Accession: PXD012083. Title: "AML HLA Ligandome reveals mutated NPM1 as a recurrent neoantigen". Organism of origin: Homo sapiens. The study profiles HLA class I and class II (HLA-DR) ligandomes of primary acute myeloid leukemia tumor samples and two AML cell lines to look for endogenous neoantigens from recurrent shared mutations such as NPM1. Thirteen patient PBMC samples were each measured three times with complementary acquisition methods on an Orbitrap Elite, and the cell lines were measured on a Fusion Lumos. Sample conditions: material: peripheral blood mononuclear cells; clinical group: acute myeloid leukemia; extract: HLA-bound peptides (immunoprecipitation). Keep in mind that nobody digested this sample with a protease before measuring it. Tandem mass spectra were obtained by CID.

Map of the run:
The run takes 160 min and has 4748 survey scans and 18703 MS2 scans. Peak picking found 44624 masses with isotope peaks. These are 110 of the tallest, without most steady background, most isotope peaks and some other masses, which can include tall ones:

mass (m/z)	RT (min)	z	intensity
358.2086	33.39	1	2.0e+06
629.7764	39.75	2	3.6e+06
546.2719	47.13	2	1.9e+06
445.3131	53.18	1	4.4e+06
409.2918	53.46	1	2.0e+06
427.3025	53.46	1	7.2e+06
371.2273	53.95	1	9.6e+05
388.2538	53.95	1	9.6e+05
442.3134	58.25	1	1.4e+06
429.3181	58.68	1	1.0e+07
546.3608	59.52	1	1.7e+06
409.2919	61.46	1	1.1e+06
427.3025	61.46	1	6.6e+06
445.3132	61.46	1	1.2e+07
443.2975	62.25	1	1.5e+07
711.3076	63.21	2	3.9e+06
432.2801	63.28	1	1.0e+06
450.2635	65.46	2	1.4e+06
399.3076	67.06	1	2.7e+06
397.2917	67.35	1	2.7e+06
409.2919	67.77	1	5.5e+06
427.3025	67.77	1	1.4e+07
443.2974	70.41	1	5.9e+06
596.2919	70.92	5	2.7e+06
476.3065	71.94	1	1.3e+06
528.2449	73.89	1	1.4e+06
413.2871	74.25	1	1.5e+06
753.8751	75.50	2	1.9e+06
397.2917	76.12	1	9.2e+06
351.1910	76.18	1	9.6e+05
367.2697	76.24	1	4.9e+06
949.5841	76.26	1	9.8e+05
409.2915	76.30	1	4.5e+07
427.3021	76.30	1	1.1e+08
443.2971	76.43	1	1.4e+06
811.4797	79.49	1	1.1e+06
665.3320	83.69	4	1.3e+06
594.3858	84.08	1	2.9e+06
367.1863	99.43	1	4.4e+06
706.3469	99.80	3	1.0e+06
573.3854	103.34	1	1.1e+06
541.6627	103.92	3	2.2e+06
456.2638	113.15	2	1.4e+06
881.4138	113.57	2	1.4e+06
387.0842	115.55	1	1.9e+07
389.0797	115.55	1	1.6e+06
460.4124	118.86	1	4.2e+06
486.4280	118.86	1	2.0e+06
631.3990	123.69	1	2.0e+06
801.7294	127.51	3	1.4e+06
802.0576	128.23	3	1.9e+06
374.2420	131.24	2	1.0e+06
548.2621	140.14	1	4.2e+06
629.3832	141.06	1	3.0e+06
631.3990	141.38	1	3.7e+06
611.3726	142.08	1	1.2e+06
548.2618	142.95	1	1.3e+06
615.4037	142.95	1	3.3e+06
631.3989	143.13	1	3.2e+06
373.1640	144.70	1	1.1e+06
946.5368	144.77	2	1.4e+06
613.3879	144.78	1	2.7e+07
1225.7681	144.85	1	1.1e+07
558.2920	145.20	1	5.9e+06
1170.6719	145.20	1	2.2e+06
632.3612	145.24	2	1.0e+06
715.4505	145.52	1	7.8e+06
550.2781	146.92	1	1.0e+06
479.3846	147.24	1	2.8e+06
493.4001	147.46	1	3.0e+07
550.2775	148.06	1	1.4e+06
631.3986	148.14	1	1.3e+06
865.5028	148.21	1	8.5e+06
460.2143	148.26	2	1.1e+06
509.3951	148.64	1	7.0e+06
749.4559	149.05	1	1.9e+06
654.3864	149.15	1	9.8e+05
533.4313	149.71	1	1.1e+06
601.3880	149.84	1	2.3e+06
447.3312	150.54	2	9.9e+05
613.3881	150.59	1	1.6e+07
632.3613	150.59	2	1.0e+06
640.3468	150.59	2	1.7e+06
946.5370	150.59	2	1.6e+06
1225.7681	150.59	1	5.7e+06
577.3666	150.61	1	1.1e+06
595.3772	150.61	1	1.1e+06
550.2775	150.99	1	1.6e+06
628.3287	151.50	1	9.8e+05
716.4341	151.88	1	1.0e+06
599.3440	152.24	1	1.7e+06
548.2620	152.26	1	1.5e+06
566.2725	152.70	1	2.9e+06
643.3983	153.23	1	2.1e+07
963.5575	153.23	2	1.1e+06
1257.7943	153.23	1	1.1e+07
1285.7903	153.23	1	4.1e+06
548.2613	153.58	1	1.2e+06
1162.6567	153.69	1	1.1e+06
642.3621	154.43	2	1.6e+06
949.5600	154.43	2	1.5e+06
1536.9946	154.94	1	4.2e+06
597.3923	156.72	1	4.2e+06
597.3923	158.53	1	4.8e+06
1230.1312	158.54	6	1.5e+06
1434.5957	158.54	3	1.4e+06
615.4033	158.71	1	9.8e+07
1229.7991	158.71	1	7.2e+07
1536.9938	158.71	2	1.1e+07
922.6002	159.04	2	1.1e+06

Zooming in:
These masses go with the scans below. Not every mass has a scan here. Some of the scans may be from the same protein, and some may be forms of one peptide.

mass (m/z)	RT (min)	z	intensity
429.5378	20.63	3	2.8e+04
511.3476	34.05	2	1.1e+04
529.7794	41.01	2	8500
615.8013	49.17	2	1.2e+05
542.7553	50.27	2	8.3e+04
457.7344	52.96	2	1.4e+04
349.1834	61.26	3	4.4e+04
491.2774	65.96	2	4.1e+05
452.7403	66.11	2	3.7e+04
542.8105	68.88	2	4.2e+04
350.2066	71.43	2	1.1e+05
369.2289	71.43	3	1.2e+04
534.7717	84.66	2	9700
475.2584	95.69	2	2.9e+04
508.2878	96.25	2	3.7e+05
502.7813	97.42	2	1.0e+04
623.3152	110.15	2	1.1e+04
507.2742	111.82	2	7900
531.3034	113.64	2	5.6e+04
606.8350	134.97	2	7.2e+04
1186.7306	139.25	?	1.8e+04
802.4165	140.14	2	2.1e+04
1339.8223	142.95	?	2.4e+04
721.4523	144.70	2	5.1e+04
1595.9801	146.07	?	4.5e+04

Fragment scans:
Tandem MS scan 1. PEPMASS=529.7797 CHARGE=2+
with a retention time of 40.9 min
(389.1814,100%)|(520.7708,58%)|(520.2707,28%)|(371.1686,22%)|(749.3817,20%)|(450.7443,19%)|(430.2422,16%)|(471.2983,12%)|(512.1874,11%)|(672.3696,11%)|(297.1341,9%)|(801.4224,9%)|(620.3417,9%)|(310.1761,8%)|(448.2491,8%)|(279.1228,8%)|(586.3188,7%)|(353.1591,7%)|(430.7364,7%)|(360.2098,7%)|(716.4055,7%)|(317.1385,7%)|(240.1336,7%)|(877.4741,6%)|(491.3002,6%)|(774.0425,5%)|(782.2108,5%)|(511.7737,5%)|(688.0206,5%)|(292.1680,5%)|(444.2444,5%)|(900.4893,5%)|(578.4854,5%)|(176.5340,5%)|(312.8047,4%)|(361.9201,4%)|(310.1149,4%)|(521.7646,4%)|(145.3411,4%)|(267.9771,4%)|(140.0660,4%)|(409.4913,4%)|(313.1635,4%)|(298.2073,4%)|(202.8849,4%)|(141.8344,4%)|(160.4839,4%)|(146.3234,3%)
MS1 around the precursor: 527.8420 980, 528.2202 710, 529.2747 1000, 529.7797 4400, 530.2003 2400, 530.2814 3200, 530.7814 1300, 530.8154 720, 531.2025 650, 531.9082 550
Proposed sequence: GTVEKAYKY (confident, 99%)
Peak labels: b3-H2O+ at 240.1336; y2+ at 310.1761; y7++ at 450.7443; internal KAYK at 491.3002; parent-H2O++ at 520.7708; b6+ at 586.3188; y5+ at 672.3696; b7+ at 749.3817; b8+ at 877.4741; y7+ at 900.4893

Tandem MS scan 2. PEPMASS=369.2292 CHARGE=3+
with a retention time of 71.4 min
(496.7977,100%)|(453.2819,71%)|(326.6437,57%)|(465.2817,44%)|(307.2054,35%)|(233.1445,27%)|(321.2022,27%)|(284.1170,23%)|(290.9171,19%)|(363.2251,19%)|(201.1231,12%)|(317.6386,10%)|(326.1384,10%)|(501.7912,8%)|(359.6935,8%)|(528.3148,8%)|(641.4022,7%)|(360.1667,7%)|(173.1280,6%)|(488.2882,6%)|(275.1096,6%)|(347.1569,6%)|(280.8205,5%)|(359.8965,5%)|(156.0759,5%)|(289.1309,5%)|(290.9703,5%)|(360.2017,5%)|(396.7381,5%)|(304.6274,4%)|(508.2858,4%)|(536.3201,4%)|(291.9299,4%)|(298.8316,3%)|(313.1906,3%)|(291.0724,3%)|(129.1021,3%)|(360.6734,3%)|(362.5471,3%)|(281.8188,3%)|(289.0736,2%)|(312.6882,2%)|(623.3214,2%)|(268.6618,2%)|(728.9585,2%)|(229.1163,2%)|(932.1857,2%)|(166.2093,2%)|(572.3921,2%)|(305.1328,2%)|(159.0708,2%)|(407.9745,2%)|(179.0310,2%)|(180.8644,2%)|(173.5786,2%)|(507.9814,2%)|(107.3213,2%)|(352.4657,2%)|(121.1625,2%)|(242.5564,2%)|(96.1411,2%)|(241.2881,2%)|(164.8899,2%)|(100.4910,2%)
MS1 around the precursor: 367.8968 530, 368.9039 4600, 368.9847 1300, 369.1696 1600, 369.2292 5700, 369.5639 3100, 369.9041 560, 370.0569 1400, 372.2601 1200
Proposed sequence: ISLKQAPLVH (confident, 99%)
Peak labels: y1+ at 156.0759; a2+ at 173.1280; b2+ at 201.1231; y4++ at 233.1445; y5++ at 268.6618; b6-NH3++ at 312.6882; b6++ at 321.2022; parent-H2O+++ at 363.2251; y7++ at 396.7381; y8++ at 453.2819; y4+ at 465.2817; y9-NH3++ at 488.2882; y9++ at 496.7977; y5+ at 536.3201; b6+ at 641.4022

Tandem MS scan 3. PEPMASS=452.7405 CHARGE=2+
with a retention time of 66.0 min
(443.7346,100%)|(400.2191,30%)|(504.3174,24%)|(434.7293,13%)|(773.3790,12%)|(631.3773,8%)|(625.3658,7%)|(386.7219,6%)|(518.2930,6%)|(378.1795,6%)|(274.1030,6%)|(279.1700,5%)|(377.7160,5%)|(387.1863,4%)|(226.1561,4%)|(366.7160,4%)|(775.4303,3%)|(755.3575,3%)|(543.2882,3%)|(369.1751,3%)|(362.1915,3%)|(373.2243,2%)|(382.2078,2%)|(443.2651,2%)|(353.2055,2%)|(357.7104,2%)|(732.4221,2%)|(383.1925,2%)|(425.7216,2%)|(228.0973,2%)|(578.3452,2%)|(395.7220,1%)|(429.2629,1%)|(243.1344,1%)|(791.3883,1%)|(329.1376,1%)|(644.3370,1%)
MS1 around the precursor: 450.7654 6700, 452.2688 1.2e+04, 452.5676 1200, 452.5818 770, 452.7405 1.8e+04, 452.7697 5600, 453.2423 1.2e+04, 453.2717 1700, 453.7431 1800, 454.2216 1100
Proposed sequence: DGTLRTEL (confident, 99%)
Peak labels: y2-H2O+ at 243.1344; b3+ at 274.1030; y6-H2O++ at 357.7104; y3+ at 362.1915; y6++ at 366.7160; b4-H2O+ at 369.1751; b4+ at 387.1863; parent-H2O++ at 443.7346; y4+ at 518.2930; b5+ at 543.2882; y5+ at 631.3773; b6+ at 644.3370; y6+ at 732.4221; b7+ at 773.3790

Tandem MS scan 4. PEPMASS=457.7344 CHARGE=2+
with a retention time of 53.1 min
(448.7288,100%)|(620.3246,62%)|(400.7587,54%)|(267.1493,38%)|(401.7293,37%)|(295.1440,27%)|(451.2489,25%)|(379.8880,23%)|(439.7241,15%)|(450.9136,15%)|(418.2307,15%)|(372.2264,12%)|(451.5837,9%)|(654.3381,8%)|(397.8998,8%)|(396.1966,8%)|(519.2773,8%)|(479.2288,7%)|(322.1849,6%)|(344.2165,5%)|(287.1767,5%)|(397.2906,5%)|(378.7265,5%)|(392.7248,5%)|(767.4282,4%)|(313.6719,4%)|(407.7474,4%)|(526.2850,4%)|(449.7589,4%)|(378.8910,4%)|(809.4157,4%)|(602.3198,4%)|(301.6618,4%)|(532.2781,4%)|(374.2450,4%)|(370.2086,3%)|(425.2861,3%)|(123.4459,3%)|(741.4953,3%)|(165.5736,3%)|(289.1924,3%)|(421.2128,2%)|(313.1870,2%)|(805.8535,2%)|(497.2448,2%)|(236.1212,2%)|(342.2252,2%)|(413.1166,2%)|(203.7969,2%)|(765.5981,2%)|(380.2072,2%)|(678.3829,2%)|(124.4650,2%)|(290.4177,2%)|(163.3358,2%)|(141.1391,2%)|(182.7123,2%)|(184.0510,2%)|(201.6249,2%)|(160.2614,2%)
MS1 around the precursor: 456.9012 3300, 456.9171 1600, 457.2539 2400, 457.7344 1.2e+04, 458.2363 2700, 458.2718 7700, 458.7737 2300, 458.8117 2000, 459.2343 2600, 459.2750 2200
Proposed sequence: FFTTPSKS (likely, 70%)
Peak labels: a2+ at 267.1493; b2+ at 295.1440; y6-H2O++ at 301.6618; internal PSK at 313.1870; b3+ at 396.1966; y4+ at 418.2307; parent-H2O++ at 448.7288; b4-H2O+ at 479.2288; b4+ at 497.2448; y5+ at 519.2773; y6-H2O+ at 602.3198; y6+ at 620.3246; b7+ at 809.4157

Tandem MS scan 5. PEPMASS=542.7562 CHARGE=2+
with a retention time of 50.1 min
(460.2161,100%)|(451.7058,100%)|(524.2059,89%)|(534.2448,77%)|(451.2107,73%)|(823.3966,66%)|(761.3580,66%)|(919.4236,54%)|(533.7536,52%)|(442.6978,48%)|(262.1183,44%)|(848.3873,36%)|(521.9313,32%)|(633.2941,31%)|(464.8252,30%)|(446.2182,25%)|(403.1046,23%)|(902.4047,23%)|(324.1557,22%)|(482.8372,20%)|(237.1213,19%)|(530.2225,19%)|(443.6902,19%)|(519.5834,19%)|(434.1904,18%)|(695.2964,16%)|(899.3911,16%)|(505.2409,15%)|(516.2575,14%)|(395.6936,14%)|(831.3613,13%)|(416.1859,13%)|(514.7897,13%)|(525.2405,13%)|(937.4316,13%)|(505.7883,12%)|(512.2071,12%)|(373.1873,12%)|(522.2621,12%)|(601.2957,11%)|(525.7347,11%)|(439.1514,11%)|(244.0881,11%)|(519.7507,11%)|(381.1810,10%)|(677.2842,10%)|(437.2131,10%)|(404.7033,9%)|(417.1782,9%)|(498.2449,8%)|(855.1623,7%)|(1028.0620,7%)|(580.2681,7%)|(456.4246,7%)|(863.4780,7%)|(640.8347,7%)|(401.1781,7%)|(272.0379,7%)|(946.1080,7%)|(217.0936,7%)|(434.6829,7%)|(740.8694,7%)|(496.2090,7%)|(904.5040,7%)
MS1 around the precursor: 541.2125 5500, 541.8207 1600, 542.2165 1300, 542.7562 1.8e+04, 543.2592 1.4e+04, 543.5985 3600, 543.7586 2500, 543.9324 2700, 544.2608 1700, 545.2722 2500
Proposed sequence: FNKDQQSAF (confident, 99%)
Peak labels: y2+ at 237.1213; b2+ at 262.1183; y3+ at 324.1557; b3-NH3+ at 373.1873; b6++ at 381.1810; b7-NH3++ at 416.1859; b8-H2O++ at 451.2107; b8-NH3++ at 451.7058; b8++ at 460.2161; b4+ at 505.2409; parent-H2O++ at 533.7536; parent-NH3++ at 534.2448; y5+ at 580.2681; b5+ at 633.2941; y6-H2O+ at 677.2842; y6+ at 695.2964; b6+ at 761.3580; y7+ at 823.3966; b7-NH3+ at 831.3613; b7+ at 848.3873; b8-NH3+ at 902.4047; b8+ at 919.4236; y8+ at 937.4316

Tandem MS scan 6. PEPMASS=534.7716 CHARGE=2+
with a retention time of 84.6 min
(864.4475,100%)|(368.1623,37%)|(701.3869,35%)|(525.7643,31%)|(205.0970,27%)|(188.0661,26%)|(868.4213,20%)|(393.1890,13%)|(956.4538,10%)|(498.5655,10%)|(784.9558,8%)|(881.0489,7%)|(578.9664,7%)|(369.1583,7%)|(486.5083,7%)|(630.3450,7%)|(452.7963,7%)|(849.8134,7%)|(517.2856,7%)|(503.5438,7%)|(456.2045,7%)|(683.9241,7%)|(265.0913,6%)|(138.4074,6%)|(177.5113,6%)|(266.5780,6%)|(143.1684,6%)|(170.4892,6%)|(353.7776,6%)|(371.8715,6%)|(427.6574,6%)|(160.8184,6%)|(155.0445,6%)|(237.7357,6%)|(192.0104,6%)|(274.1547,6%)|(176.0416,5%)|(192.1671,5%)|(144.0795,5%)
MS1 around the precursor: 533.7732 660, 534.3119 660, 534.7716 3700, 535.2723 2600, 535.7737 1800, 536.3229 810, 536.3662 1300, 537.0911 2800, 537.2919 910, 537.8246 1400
Proposed sequence: ISEKTAAYW (probable, 95%)
Peak labels: y1+ at 205.0970; y2+ at 368.1623; parent-H2O++ at 525.7643; b6+ at 630.3450; b7+ at 701.3869; b8+ at 864.4475; y7+ at 868.4213

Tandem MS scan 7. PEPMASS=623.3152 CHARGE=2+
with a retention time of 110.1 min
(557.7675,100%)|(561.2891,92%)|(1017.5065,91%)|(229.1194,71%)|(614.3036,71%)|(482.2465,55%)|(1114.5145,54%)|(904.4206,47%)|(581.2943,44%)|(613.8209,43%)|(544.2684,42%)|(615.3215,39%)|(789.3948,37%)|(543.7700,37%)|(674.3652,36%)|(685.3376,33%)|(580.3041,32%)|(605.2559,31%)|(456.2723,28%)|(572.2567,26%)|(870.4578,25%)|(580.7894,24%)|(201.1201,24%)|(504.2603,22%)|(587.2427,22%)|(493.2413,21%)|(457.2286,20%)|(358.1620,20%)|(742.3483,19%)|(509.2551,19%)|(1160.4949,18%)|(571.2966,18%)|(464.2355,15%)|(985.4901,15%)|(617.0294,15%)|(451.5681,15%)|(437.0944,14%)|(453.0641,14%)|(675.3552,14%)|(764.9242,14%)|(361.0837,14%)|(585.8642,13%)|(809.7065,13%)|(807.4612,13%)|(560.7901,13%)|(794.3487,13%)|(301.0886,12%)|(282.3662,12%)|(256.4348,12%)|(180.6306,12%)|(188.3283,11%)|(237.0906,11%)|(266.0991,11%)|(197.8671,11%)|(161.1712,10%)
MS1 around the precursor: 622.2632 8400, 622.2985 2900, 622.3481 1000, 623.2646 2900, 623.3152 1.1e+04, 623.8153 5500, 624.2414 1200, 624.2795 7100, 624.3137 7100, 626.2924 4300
Proposed sequence: VELDDLGKDEL (confident, 99%)
Peak labels: a2+ at 201.1201; b2+ at 229.1194; y3-H2O+ at 358.1620; b4+ at 457.2286; b9++ at 493.2413; y4+ at 504.2603; y9++ at 509.2551; y5-NH3+ at 544.2684; b10++ at 557.7675; y5+ at 561.2891; b5+ at 572.2567; parent-H2O++ at 614.3036; y6+ at 674.3652; b6+ at 685.3376; b7+ at 742.3483; y7+ at 789.3948; b8+ at 870.4578; y8+ at 904.4206; b9+ at 985.4901; y9+ at 1017.5065; b10+ at 1114.5145

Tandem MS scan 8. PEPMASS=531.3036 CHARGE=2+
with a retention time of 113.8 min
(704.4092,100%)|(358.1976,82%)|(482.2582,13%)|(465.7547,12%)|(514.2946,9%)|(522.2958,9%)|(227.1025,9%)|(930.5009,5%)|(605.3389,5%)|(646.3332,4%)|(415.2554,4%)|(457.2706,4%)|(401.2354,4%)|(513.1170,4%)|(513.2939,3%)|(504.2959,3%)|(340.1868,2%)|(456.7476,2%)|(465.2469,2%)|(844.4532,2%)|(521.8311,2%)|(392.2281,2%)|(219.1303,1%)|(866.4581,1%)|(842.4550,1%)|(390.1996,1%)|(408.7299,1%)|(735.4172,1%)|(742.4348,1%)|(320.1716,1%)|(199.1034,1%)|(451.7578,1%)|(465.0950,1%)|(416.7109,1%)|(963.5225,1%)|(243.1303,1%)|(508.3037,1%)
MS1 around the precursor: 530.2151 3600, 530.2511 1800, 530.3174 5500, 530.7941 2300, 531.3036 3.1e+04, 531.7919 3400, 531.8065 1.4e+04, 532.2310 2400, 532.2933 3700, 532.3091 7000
Proposed sequence: YRALTVPEL (confident, 99%)
Peak labels: internal PE at 227.1025; y2-H2O+ at 243.1303; b2+ at 320.1716; y3-H2O+ at 340.1868; y3+ at 358.1976; b7-H2O++ at 392.2281; b7++ at 401.2354; b8-H2O++ at 456.7476; y4+ at 457.2706; b8++ at 465.7547; b4+ at 504.2959; parent-H2O++ at 522.2958; b5+ at 605.3389; b6+ at 704.4092; y7+ at 742.4348; b8+ at 930.5009

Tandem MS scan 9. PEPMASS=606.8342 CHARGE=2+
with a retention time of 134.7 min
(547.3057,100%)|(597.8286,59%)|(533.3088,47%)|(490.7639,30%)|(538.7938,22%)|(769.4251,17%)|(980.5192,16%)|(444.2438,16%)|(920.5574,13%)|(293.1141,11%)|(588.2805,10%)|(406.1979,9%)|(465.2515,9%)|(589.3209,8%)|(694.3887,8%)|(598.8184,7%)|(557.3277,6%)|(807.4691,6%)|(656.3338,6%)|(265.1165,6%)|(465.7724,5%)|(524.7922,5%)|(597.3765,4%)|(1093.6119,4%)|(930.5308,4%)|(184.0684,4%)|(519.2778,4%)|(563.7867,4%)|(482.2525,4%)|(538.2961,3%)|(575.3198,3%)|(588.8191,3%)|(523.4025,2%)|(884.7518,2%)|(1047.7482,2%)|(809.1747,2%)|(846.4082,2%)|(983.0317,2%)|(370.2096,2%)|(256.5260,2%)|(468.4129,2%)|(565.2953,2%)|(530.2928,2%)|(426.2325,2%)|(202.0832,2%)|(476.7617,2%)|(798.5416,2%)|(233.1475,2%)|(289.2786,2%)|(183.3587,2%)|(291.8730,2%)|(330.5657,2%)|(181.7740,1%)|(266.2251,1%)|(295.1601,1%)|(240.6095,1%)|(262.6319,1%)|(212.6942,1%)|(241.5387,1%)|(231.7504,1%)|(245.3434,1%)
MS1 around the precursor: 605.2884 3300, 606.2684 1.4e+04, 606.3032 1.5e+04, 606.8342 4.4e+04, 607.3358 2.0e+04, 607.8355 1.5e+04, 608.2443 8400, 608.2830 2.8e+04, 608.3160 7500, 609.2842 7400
Proposed sequence: YEILHLPNLT (confident, 99%)
Peak labels: y2+ at 233.1475; a2+ at 265.1165; b2+ at 293.1141; b3+ at 406.1979; y4-H2O+ at 426.2325; y4+ at 444.2438; b8-NH3++ at 482.2525; b8++ at 490.7639; b4+ at 519.2778; b9-H2O++ at 538.2961; b9-NH3++ at 538.7938; b9++ at 547.3057; y5+ at 557.3277; parent-H2O++ at 597.8286; b5+ at 656.3338; y6+ at 694.3887; b6+ at 769.4251; y7+ at 807.4691; y8+ at 920.5574; b8+ at 980.5192; b9+ at 1093.6119

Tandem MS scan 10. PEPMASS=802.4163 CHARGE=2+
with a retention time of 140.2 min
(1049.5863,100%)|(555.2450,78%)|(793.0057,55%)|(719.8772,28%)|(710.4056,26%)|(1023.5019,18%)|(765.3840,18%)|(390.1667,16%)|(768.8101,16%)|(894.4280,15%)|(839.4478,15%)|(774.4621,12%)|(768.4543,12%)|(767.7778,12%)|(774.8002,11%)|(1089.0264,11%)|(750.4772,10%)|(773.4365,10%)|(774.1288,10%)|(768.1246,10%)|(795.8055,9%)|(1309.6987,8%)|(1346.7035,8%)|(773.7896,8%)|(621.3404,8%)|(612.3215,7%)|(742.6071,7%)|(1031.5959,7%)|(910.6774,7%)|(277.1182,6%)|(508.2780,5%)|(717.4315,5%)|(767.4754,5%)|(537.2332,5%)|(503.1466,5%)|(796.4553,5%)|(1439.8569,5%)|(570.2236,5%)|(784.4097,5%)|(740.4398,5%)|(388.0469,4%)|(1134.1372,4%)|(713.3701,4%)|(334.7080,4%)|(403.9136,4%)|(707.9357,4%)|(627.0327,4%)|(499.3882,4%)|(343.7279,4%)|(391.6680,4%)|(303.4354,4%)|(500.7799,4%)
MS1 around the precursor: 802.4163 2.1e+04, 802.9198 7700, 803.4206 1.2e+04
Proposed sequence: KEPELLEPIPYEF (confident, 99%)
Peak labels: y2-H2O+ at 277.1182; internal PYE at 390.1667; y4-H2O+ at 537.2332; y4+ at 555.2450; b6+ at 710.4056; b12++ at 719.8772; y6+ at 765.3840; b7+ at 839.4478; y7+ at 894.4280; b9-H2O+ at 1031.5959; b9+ at 1049.5863; b11+ at 1309.6987; y11+ at 1346.7035

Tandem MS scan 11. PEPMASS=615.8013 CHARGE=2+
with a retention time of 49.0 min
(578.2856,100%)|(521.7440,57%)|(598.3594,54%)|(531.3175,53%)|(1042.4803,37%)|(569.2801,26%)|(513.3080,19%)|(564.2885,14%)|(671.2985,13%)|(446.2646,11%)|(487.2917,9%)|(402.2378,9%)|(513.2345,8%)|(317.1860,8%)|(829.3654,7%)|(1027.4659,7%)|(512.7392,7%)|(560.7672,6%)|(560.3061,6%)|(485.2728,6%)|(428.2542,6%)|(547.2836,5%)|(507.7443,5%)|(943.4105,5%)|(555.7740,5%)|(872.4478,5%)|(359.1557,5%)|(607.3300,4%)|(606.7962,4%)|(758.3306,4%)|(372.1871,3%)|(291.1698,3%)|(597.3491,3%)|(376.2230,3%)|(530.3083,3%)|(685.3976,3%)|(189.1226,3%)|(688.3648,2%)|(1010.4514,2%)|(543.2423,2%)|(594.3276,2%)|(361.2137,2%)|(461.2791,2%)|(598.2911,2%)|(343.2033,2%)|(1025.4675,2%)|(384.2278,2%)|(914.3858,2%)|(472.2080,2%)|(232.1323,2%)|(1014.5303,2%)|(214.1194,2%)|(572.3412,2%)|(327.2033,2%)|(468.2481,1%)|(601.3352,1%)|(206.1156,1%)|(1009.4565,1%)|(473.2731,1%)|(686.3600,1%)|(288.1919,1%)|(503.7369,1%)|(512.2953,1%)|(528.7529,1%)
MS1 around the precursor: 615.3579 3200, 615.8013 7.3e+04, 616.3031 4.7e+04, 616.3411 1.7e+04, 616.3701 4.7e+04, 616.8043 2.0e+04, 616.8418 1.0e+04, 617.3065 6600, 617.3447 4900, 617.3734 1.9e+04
Proposed sequence: KDDPSQSANVLG (confident, 99%)
Peak labels: y2+ at 189.1226; internal NV at 214.1194; y3+ at 288.1919; internal NVL at 327.2033; b3+ at 359.1557; internal SANV at 372.1871; y4+ at 402.2378; b9++ at 472.2080; y5+ at 473.2731; b10-H2O++ at 512.7392; b10-NH3++ at 513.2345; b10++ at 521.7440; b5+ at 543.2423; y6+ at 560.3061; b11-H2O++ at 569.2801; b11++ at 578.2856; parent-H2O++ at 606.7962; b6+ at 671.2985; y7+ at 688.3648; b7+ at 758.3306; b8+ at 829.3654; y9+ at 872.4478; b9+ at 943.4105; b10+ at 1042.4803

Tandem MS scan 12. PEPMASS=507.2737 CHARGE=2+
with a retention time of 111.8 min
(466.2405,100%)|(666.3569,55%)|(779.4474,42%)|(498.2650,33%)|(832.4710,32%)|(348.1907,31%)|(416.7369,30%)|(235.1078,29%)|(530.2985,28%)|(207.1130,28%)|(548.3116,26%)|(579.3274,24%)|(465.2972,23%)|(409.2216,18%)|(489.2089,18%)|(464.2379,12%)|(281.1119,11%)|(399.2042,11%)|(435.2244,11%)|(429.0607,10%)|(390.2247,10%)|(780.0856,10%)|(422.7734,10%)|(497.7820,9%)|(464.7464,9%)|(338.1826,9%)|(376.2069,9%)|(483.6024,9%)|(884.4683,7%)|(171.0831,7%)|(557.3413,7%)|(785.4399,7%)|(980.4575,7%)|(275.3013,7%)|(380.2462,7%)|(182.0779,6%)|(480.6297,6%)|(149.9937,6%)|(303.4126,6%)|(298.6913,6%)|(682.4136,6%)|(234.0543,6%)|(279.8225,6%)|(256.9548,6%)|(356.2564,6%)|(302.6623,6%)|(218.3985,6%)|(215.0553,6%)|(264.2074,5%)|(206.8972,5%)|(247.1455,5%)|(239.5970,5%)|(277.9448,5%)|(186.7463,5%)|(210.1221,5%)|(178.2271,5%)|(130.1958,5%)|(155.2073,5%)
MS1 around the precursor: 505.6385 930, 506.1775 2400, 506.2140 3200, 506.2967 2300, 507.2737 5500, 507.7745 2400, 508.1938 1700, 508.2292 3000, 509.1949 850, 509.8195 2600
Proposed sequence: SFLSIGARY (confident, 99%)
Peak labels: y1+ at 182.0779; a2+ at 207.1130; b2+ at 235.1078; y2+ at 338.1826; b3+ at 348.1907; y7++ at 390.2247; y3+ at 409.2216; b8++ at 416.7369; b4+ at 435.2244; y4+ at 466.2405; parent-H2O++ at 498.2650; b5-H2O+ at 530.2985; b5+ at 548.3116; y5+ at 579.3274; y6+ at 666.3569; y7+ at 779.4474; b8+ at 832.4710

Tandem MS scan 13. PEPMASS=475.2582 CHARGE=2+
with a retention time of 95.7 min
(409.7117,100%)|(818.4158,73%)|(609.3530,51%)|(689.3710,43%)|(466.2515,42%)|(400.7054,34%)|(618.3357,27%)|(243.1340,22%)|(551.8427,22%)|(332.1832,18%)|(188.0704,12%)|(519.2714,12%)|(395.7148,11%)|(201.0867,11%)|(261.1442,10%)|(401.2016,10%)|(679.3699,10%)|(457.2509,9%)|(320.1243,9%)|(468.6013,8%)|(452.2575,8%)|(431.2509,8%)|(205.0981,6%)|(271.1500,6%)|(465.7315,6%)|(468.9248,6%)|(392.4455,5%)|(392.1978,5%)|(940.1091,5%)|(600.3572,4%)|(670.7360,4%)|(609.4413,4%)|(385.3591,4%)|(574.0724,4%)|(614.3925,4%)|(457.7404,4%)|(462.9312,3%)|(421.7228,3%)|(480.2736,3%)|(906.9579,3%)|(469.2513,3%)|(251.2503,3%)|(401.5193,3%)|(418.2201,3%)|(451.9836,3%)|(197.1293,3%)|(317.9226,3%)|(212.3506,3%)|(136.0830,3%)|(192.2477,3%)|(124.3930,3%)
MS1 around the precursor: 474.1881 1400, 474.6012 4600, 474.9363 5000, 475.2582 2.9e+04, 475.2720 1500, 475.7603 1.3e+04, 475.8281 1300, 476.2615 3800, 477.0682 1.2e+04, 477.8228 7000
Proposed sequence: NRFTVAEL (confident, 99%)
Peak labels: internal AE at 201.0867; y2-H2O+ at 243.1340; y2+ at 261.1442; b2+ at 271.1500; y3+ at 332.1832; b7-H2O++ at 400.7054; b7-NH3++ at 401.2016; b7++ at 409.7117; b3+ at 418.2201; y4+ at 431.2509; parent-H2O++ at 466.2515; b4+ at 519.2714; b5+ at 618.3357; y6+ at 679.3699; b6+ at 689.3710; b7+ at 818.4158

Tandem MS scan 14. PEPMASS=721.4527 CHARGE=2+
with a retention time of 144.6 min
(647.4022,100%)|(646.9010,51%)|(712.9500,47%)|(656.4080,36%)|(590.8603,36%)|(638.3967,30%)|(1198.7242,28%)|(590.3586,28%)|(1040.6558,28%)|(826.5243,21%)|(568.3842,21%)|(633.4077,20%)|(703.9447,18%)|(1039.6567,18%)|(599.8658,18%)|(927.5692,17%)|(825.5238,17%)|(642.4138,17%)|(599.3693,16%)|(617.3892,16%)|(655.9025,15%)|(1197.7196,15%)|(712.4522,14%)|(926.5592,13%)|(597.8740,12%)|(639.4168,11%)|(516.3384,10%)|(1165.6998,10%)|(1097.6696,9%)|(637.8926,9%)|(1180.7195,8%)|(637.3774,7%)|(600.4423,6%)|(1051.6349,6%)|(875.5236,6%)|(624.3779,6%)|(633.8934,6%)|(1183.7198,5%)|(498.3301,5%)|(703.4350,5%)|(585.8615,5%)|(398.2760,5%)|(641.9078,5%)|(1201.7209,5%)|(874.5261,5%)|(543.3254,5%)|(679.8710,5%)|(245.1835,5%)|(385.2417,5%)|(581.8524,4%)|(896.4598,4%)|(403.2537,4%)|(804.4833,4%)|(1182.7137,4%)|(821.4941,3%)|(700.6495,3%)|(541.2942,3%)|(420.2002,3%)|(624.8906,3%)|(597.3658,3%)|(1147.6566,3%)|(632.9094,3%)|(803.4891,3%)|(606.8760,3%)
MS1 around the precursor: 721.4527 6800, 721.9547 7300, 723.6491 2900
Proposed sequence: KLGVGIASVTLGTLL (confident, 99%)
Peak labels: y2+ at 245.1835; y4-H2O+ at 385.2417; b4+ at 398.2760; y4+ at 403.2537; y5-H2O+ at 498.3301; y5+ at 516.3384; b6+ at 568.3842; b13-H2O++ at 590.3586; b13-NH3++ at 590.8603; b13++ at 599.3693; b13++ isotope at 599.8658; y6+ at 617.3892; b7+ at 639.4168; b14-H2O++ at 646.9010; b14-NH3++ at 647.4022; b14++ at 655.9025; parent-H2O++ at 712.4522; parent-NH3++ at 712.9500; y8+ at 803.4891; b9+ at 825.5238; y9+ at 874.5261; b10+ at 926.5592; b11+ at 1039.6567; y13-H2O+ at 1182.7137; b13+ at 1197.7196

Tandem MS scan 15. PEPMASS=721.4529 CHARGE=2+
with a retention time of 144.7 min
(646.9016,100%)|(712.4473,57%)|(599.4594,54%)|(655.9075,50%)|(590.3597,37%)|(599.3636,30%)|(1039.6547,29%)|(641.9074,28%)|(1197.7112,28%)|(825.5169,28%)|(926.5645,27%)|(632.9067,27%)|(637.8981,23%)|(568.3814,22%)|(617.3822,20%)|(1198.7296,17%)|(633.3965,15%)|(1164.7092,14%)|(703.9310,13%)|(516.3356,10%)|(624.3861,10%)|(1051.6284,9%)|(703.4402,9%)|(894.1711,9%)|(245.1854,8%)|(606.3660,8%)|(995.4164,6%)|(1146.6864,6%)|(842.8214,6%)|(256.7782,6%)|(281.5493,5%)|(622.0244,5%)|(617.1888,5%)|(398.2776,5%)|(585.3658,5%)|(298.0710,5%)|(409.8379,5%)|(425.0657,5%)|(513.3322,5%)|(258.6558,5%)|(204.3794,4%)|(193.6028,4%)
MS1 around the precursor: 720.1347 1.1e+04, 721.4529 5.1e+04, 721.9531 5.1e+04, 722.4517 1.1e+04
Same precursor as scan 14 and at about the same time. Recurring here: scan 14's b10+, b11+, b13+, b13++, b14++, y2+, y5+ and y6+.
Proposed sequence: KLGVGIASVTLGTLL (confident, 99%)
Peak labels: y2+ at 245.1854; b4+ at 398.2776; y5+ at 516.3356; b6+ at 568.3814; b13-H2O++ at 590.3597; b13++ at 599.3636; y6+ at 617.3822; b14-H2O++ at 646.9016; b14++ at 655.9075; parent-H2O++ at 712.4473; b9+ at 825.5169; b10+ at 926.5645; b11+ at 1039.6547; b13+ at 1197.7112

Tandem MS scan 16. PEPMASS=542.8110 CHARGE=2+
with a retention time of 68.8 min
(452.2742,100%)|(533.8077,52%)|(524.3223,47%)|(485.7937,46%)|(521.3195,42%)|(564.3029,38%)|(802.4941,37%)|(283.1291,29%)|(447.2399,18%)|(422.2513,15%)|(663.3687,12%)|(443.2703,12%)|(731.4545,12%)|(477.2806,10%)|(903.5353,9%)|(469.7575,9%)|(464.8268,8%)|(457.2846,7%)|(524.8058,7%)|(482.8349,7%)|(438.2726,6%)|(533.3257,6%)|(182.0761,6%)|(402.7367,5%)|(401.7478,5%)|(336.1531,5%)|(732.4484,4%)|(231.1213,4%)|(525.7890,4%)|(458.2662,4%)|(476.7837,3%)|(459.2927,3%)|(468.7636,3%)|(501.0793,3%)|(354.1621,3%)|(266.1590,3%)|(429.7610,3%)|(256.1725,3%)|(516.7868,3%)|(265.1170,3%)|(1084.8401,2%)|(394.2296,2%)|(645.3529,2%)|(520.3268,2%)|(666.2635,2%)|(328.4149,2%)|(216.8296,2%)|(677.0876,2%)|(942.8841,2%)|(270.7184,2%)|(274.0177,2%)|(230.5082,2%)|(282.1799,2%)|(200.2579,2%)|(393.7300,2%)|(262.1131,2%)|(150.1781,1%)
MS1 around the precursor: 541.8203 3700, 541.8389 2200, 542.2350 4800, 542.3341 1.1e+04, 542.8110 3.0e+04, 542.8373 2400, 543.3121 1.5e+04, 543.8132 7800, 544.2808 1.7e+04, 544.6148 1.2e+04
Proposed sequence: KHGVVPLATY (confident, 99%)
Peak labels: y2-H2O+ at 265.1170; b2+ at 266.1590; internal PLA at 282.1799; y2+ at 283.1291; y3-H2O+ at 336.1531; y3+ at 354.1621; b8++ at 401.7478; b4+ at 422.2513; b9-H2O++ at 443.2703; b9++ at 452.2742; y9-H2O++ at 469.7575; b5+ at 521.3195; parent-H2O++ at 533.8077; y5+ at 564.3029; y6-H2O+ at 645.3529; y6+ at 663.3687; b7+ at 731.4545; b8+ at 802.4941; b9+ at 903.5353

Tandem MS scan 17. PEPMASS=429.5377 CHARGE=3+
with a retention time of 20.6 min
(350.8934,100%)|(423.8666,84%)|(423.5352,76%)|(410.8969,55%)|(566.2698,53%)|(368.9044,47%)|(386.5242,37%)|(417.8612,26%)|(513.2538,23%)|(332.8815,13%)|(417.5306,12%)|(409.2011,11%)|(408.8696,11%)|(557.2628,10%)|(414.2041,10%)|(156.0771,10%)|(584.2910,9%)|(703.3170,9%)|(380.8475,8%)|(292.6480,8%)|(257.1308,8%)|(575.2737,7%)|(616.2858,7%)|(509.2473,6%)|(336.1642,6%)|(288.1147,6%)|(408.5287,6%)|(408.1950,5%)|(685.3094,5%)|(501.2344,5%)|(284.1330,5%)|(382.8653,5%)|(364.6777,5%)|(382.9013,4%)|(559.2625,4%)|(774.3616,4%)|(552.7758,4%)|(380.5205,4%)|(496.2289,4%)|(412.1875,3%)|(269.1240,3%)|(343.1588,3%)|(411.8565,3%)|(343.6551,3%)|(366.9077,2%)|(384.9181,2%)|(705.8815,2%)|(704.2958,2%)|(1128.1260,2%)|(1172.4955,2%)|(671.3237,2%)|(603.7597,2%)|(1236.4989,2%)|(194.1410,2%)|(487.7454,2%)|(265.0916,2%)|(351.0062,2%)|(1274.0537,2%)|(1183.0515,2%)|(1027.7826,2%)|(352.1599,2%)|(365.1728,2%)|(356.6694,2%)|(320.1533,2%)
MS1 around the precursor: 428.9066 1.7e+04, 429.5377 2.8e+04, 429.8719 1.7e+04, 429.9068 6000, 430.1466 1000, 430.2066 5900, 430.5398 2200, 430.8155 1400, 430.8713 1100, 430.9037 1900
Proposed sequence: ERWSGSASRNH (confident, 99%)
Peak labels: y1+ at 156.0771; y4++ at 257.1308; b2-NH3+ at 269.1240; y5-NH3++ at 284.1330; y5++ at 292.6480; y6++ at 336.1642; b6-H2O++ at 343.1588; b6++ at 352.1599; y7++ at 364.6777; y10+++ at 386.5242; y8++ at 408.1950; parent-H2O+++ at 423.5352; parent-NH3+++ at 423.8666; y4-NH3+ at 496.2289; y9++ at 501.2344; b9++ at 509.2473; y4+ at 513.2538; b10-H2O++ at 557.2628; b4+ at 559.2625; b10++ at 566.2698; y5+ at 584.2910; b5+ at 616.2858; y6+ at 671.3237; b6-H2O+ at 685.3094; b6+ at 703.3170; b7+ at 774.3616

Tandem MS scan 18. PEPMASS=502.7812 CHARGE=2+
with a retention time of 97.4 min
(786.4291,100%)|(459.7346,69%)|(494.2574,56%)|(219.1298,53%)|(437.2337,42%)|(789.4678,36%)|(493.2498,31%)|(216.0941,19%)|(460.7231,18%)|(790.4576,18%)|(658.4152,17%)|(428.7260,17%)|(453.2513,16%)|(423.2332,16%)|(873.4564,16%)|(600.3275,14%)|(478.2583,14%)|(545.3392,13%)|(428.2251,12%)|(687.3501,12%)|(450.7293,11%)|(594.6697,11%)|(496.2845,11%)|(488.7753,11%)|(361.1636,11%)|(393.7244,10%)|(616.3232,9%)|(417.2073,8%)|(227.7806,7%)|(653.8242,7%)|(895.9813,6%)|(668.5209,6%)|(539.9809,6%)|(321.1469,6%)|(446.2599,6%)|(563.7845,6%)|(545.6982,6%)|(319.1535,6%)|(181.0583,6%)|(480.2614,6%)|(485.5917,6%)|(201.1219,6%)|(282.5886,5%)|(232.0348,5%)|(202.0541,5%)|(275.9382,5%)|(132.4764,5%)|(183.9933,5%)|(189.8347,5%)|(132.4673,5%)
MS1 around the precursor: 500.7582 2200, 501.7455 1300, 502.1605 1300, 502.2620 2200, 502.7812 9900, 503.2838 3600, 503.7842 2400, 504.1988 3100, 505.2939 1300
Proposed sequence: SQMLRAVSL (confident, 99%)
Peak labels: y2-H2O+ at 201.1219; b2+ at 216.0941; y2+ at 219.1298; b7++ at 393.7244; b8-H2O++ at 428.2251; b8-NH3++ at 428.7260; b8++ at 437.2337; y5+ at 545.3392; b5+ at 616.3232; y6+ at 658.4152; b6+ at 687.3501; b7+ at 786.4291; y7+ at 789.4678; b8+ at 873.4564

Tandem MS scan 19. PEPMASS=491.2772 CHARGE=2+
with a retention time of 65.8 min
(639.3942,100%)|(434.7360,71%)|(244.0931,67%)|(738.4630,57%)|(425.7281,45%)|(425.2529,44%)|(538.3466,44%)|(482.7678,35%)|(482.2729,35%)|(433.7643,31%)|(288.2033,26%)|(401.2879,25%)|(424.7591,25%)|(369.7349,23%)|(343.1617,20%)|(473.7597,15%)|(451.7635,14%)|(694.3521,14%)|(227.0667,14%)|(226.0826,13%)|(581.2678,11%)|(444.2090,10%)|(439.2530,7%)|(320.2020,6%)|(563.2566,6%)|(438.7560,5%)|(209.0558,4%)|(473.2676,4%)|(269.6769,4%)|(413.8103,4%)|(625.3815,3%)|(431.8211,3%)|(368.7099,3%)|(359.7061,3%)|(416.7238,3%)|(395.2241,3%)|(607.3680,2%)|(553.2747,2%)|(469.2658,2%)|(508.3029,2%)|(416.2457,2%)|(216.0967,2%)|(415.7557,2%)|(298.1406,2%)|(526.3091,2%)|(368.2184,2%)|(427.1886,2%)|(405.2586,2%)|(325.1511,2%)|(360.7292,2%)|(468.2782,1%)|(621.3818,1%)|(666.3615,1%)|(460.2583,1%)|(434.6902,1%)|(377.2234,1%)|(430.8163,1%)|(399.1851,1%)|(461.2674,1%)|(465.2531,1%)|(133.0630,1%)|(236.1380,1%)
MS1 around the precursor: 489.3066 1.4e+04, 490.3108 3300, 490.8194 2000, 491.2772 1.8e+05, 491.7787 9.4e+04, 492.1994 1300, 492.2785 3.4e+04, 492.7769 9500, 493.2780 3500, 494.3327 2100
Proposed sequence: DQVTHIRI (confident, 99%)
Peak labels: a2+ at 216.0967; b2-H2O+ at 226.0826; b2-NH3+ at 227.0667; b2+ at 244.0931; y4++ at 269.6769; y2+ at 288.2033; y5++ at 320.2020; b3-H2O+ at 325.1511; b3+ at 343.1617; y6-H2O++ at 360.7292; y6++ at 369.7349; y3+ at 401.2879; b7-H2O++ at 416.7238; y7-H2O++ at 424.7591; y7-NH3++ at 425.2529; b7++ at 425.7281; y7++ at 433.7643; b4+ at 444.2090; parent-H2O++ at 482.2729; parent-NH3++ at 482.7678; internal THIR at 508.3029; y4+ at 538.3466; a5+ at 553.2747; b5-H2O+ at 563.2566; b5+ at 581.2678; y5-H2O+ at 621.3818; y5+ at 639.3942; a6+ at 666.3615; b6+ at 694.3521; y6+ at 738.4630

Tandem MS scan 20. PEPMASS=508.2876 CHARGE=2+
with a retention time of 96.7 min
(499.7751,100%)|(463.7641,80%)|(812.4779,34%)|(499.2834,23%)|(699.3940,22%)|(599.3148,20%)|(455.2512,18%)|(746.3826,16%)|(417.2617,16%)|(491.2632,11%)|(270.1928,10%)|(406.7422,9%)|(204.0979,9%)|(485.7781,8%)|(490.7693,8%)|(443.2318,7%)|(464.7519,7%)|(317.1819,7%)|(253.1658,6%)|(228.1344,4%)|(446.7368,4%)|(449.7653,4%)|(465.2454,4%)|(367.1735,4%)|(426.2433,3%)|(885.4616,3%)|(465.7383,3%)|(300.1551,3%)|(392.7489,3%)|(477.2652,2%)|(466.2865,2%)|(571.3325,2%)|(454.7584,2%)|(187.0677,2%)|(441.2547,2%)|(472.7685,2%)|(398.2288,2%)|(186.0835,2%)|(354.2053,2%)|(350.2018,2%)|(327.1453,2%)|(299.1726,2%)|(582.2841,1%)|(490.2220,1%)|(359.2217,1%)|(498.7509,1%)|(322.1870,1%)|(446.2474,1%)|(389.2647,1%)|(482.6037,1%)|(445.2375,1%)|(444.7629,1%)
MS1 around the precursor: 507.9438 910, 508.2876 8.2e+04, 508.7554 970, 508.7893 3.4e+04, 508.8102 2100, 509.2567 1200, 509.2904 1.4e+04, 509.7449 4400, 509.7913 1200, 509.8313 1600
Proposed sequence: LRFPGQLNA (confident, 99%)
Peak labels: y2+ at 204.0979; internal LN at 228.1344; b2-NH3+ at 253.1658; b2+ at 270.1928; y3-H2O+ at 299.1726; y3-NH3+ at 300.1551; y3+ at 317.1819; b6++ at 350.2018; a3+ at 389.2647; b7-NH3++ at 398.2288; b7++ at 406.7422; b3+ at 417.2617; y8-NH3++ at 443.2318; y4+ at 445.2375; b8-H2O++ at 454.7584; b8-NH3++ at 455.2512; b8++ at 463.7641; parent-H2O++ at 499.2834; parent-NH3++ at 499.7751; b5+ at 571.3325; y6-NH3+ at 582.2841; y6+ at 599.3148; b6+ at 699.3940; y7+ at 746.3826; b7+ at 812.4779; y8-NH3+ at 885.4616

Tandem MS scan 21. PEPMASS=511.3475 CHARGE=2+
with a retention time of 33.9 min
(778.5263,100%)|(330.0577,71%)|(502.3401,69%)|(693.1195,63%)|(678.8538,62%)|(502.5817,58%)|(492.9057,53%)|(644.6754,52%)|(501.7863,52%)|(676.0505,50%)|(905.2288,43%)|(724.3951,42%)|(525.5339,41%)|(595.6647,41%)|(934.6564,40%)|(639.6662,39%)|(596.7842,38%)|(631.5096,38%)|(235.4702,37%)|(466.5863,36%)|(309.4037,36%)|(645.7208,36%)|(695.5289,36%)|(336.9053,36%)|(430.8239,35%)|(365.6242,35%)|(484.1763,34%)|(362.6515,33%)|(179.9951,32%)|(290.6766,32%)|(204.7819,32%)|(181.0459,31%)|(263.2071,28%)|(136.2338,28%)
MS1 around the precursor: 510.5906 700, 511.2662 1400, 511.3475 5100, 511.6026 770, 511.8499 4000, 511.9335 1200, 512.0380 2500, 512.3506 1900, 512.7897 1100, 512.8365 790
Proposed sequence: no peptide assigned

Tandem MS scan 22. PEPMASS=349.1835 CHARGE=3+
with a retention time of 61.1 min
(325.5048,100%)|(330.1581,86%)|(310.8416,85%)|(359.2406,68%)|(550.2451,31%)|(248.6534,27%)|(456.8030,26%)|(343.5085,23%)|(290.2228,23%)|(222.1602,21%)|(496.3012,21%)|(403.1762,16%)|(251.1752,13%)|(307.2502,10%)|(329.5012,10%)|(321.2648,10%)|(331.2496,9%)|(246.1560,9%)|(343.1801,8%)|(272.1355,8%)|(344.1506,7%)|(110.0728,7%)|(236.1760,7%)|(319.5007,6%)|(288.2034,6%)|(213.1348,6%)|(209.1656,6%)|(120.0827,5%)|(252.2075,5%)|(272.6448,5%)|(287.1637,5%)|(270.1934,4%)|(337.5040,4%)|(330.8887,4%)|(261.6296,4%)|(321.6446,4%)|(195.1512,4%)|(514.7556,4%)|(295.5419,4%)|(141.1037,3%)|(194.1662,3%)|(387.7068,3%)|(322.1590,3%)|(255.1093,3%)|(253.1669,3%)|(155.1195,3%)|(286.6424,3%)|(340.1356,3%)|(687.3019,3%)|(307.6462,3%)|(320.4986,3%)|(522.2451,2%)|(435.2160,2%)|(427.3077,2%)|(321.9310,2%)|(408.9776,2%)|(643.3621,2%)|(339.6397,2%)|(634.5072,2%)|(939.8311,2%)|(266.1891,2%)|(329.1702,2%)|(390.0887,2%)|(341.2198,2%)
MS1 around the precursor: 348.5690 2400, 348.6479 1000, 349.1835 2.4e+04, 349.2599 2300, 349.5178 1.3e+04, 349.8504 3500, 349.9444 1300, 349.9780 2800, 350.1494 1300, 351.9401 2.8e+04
Proposed sequence: DRMFHIRA (confident, 99%)
Peak labels: imm. H at 110.0728; imm. F at 120.0827; y2+ at 246.1560; y4++ at 248.6534; b2-NH3+ at 255.1093; b2+ at 272.1355; y7+++ at 310.8416; parent-H2O+++ at 343.1801; parent-NH3+++ at 343.5085; y3+ at 359.2406; y6++ at 387.7068; b3+ at 403.1762; internal RMF at 435.2160; y4+ at 496.3012; b4+ at 550.2451; y5+ at 643.3621; b5+ at 687.3019

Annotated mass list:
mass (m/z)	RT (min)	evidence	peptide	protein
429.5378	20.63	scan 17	ERWSGSASRNH	FLG, a contaminant
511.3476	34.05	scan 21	not assigned	-
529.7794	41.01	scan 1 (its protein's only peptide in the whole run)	GTVEKAYKY	ZNF606 (rests on one peptide)
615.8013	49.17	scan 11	KDDPSQSANVLG	spa of Staphylococcus aureus, a contaminant
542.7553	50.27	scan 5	FNKDQQSAF	spa of Staphylococcus aureus, a contaminant
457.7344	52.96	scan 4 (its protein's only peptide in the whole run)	FFTTPSKS (uncertain)	RSL1D1, if the peptide is right (rests on one peptide)
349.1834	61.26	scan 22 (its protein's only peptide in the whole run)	DRMFHIRA	HLA-DPA1 (rests on one peptide)
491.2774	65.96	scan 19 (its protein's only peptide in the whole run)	DQVTHIRI	PTPN6 (rests on one peptide)
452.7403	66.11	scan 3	DGTLRTEL	MYO18A
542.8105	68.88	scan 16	KHGVVPLATY	RPL21
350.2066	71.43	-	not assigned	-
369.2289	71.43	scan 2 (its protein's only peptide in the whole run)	ISLKQAPLVH	CLTA (rests on one peptide)
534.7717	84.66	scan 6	ISEKTAAYW	DPYD
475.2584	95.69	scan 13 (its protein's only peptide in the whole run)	NRFTVAEL	SF3B2 (rests on one peptide)
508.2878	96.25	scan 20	LRFPGQLNA	TUBB (or a close relative)
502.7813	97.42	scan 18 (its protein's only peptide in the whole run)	SQMLRAVSL	BAZ2A (rests on one peptide)
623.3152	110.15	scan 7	VELDDLGKDEL	PDIA6
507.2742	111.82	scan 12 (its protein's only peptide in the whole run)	SFLSIGARY	PPAT (rests on one peptide)
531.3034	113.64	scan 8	YRALTVPEL	TUBB (or a close relative)
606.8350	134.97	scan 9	YEILHLPNLT	spa of Staphylococcus aureus, a contaminant
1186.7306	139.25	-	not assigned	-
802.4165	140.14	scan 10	KEPELLEPIPYEF	RPL21
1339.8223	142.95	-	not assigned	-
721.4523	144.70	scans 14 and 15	KLGVGIASVTLGTLL	spa of Staphylococcus aureus, a contaminant
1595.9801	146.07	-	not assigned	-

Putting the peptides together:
- Scans 5, 9, 11, 14 and 15: 4 peptides of Immunoglobulin G-binding protein A (spa, P38507, Staphylococcus aureus), a common contaminant. These scans cover residues 11-25, 69-80, 100-108 and 283-292 of its 508 residues.
- Scans 8 and 20: 2 peptides of Tubulin beta chain (TUBB, P07437). These scans cover residues 240-248 and 281-289 of its 444 residues. Each could also come from a close relative.
- Scans 10 and 16: 2 peptides of Large ribosomal subunit protein eL21 (RPL21, P46778). These scans cover residues 21-30 and 146-158 of its 160 residues.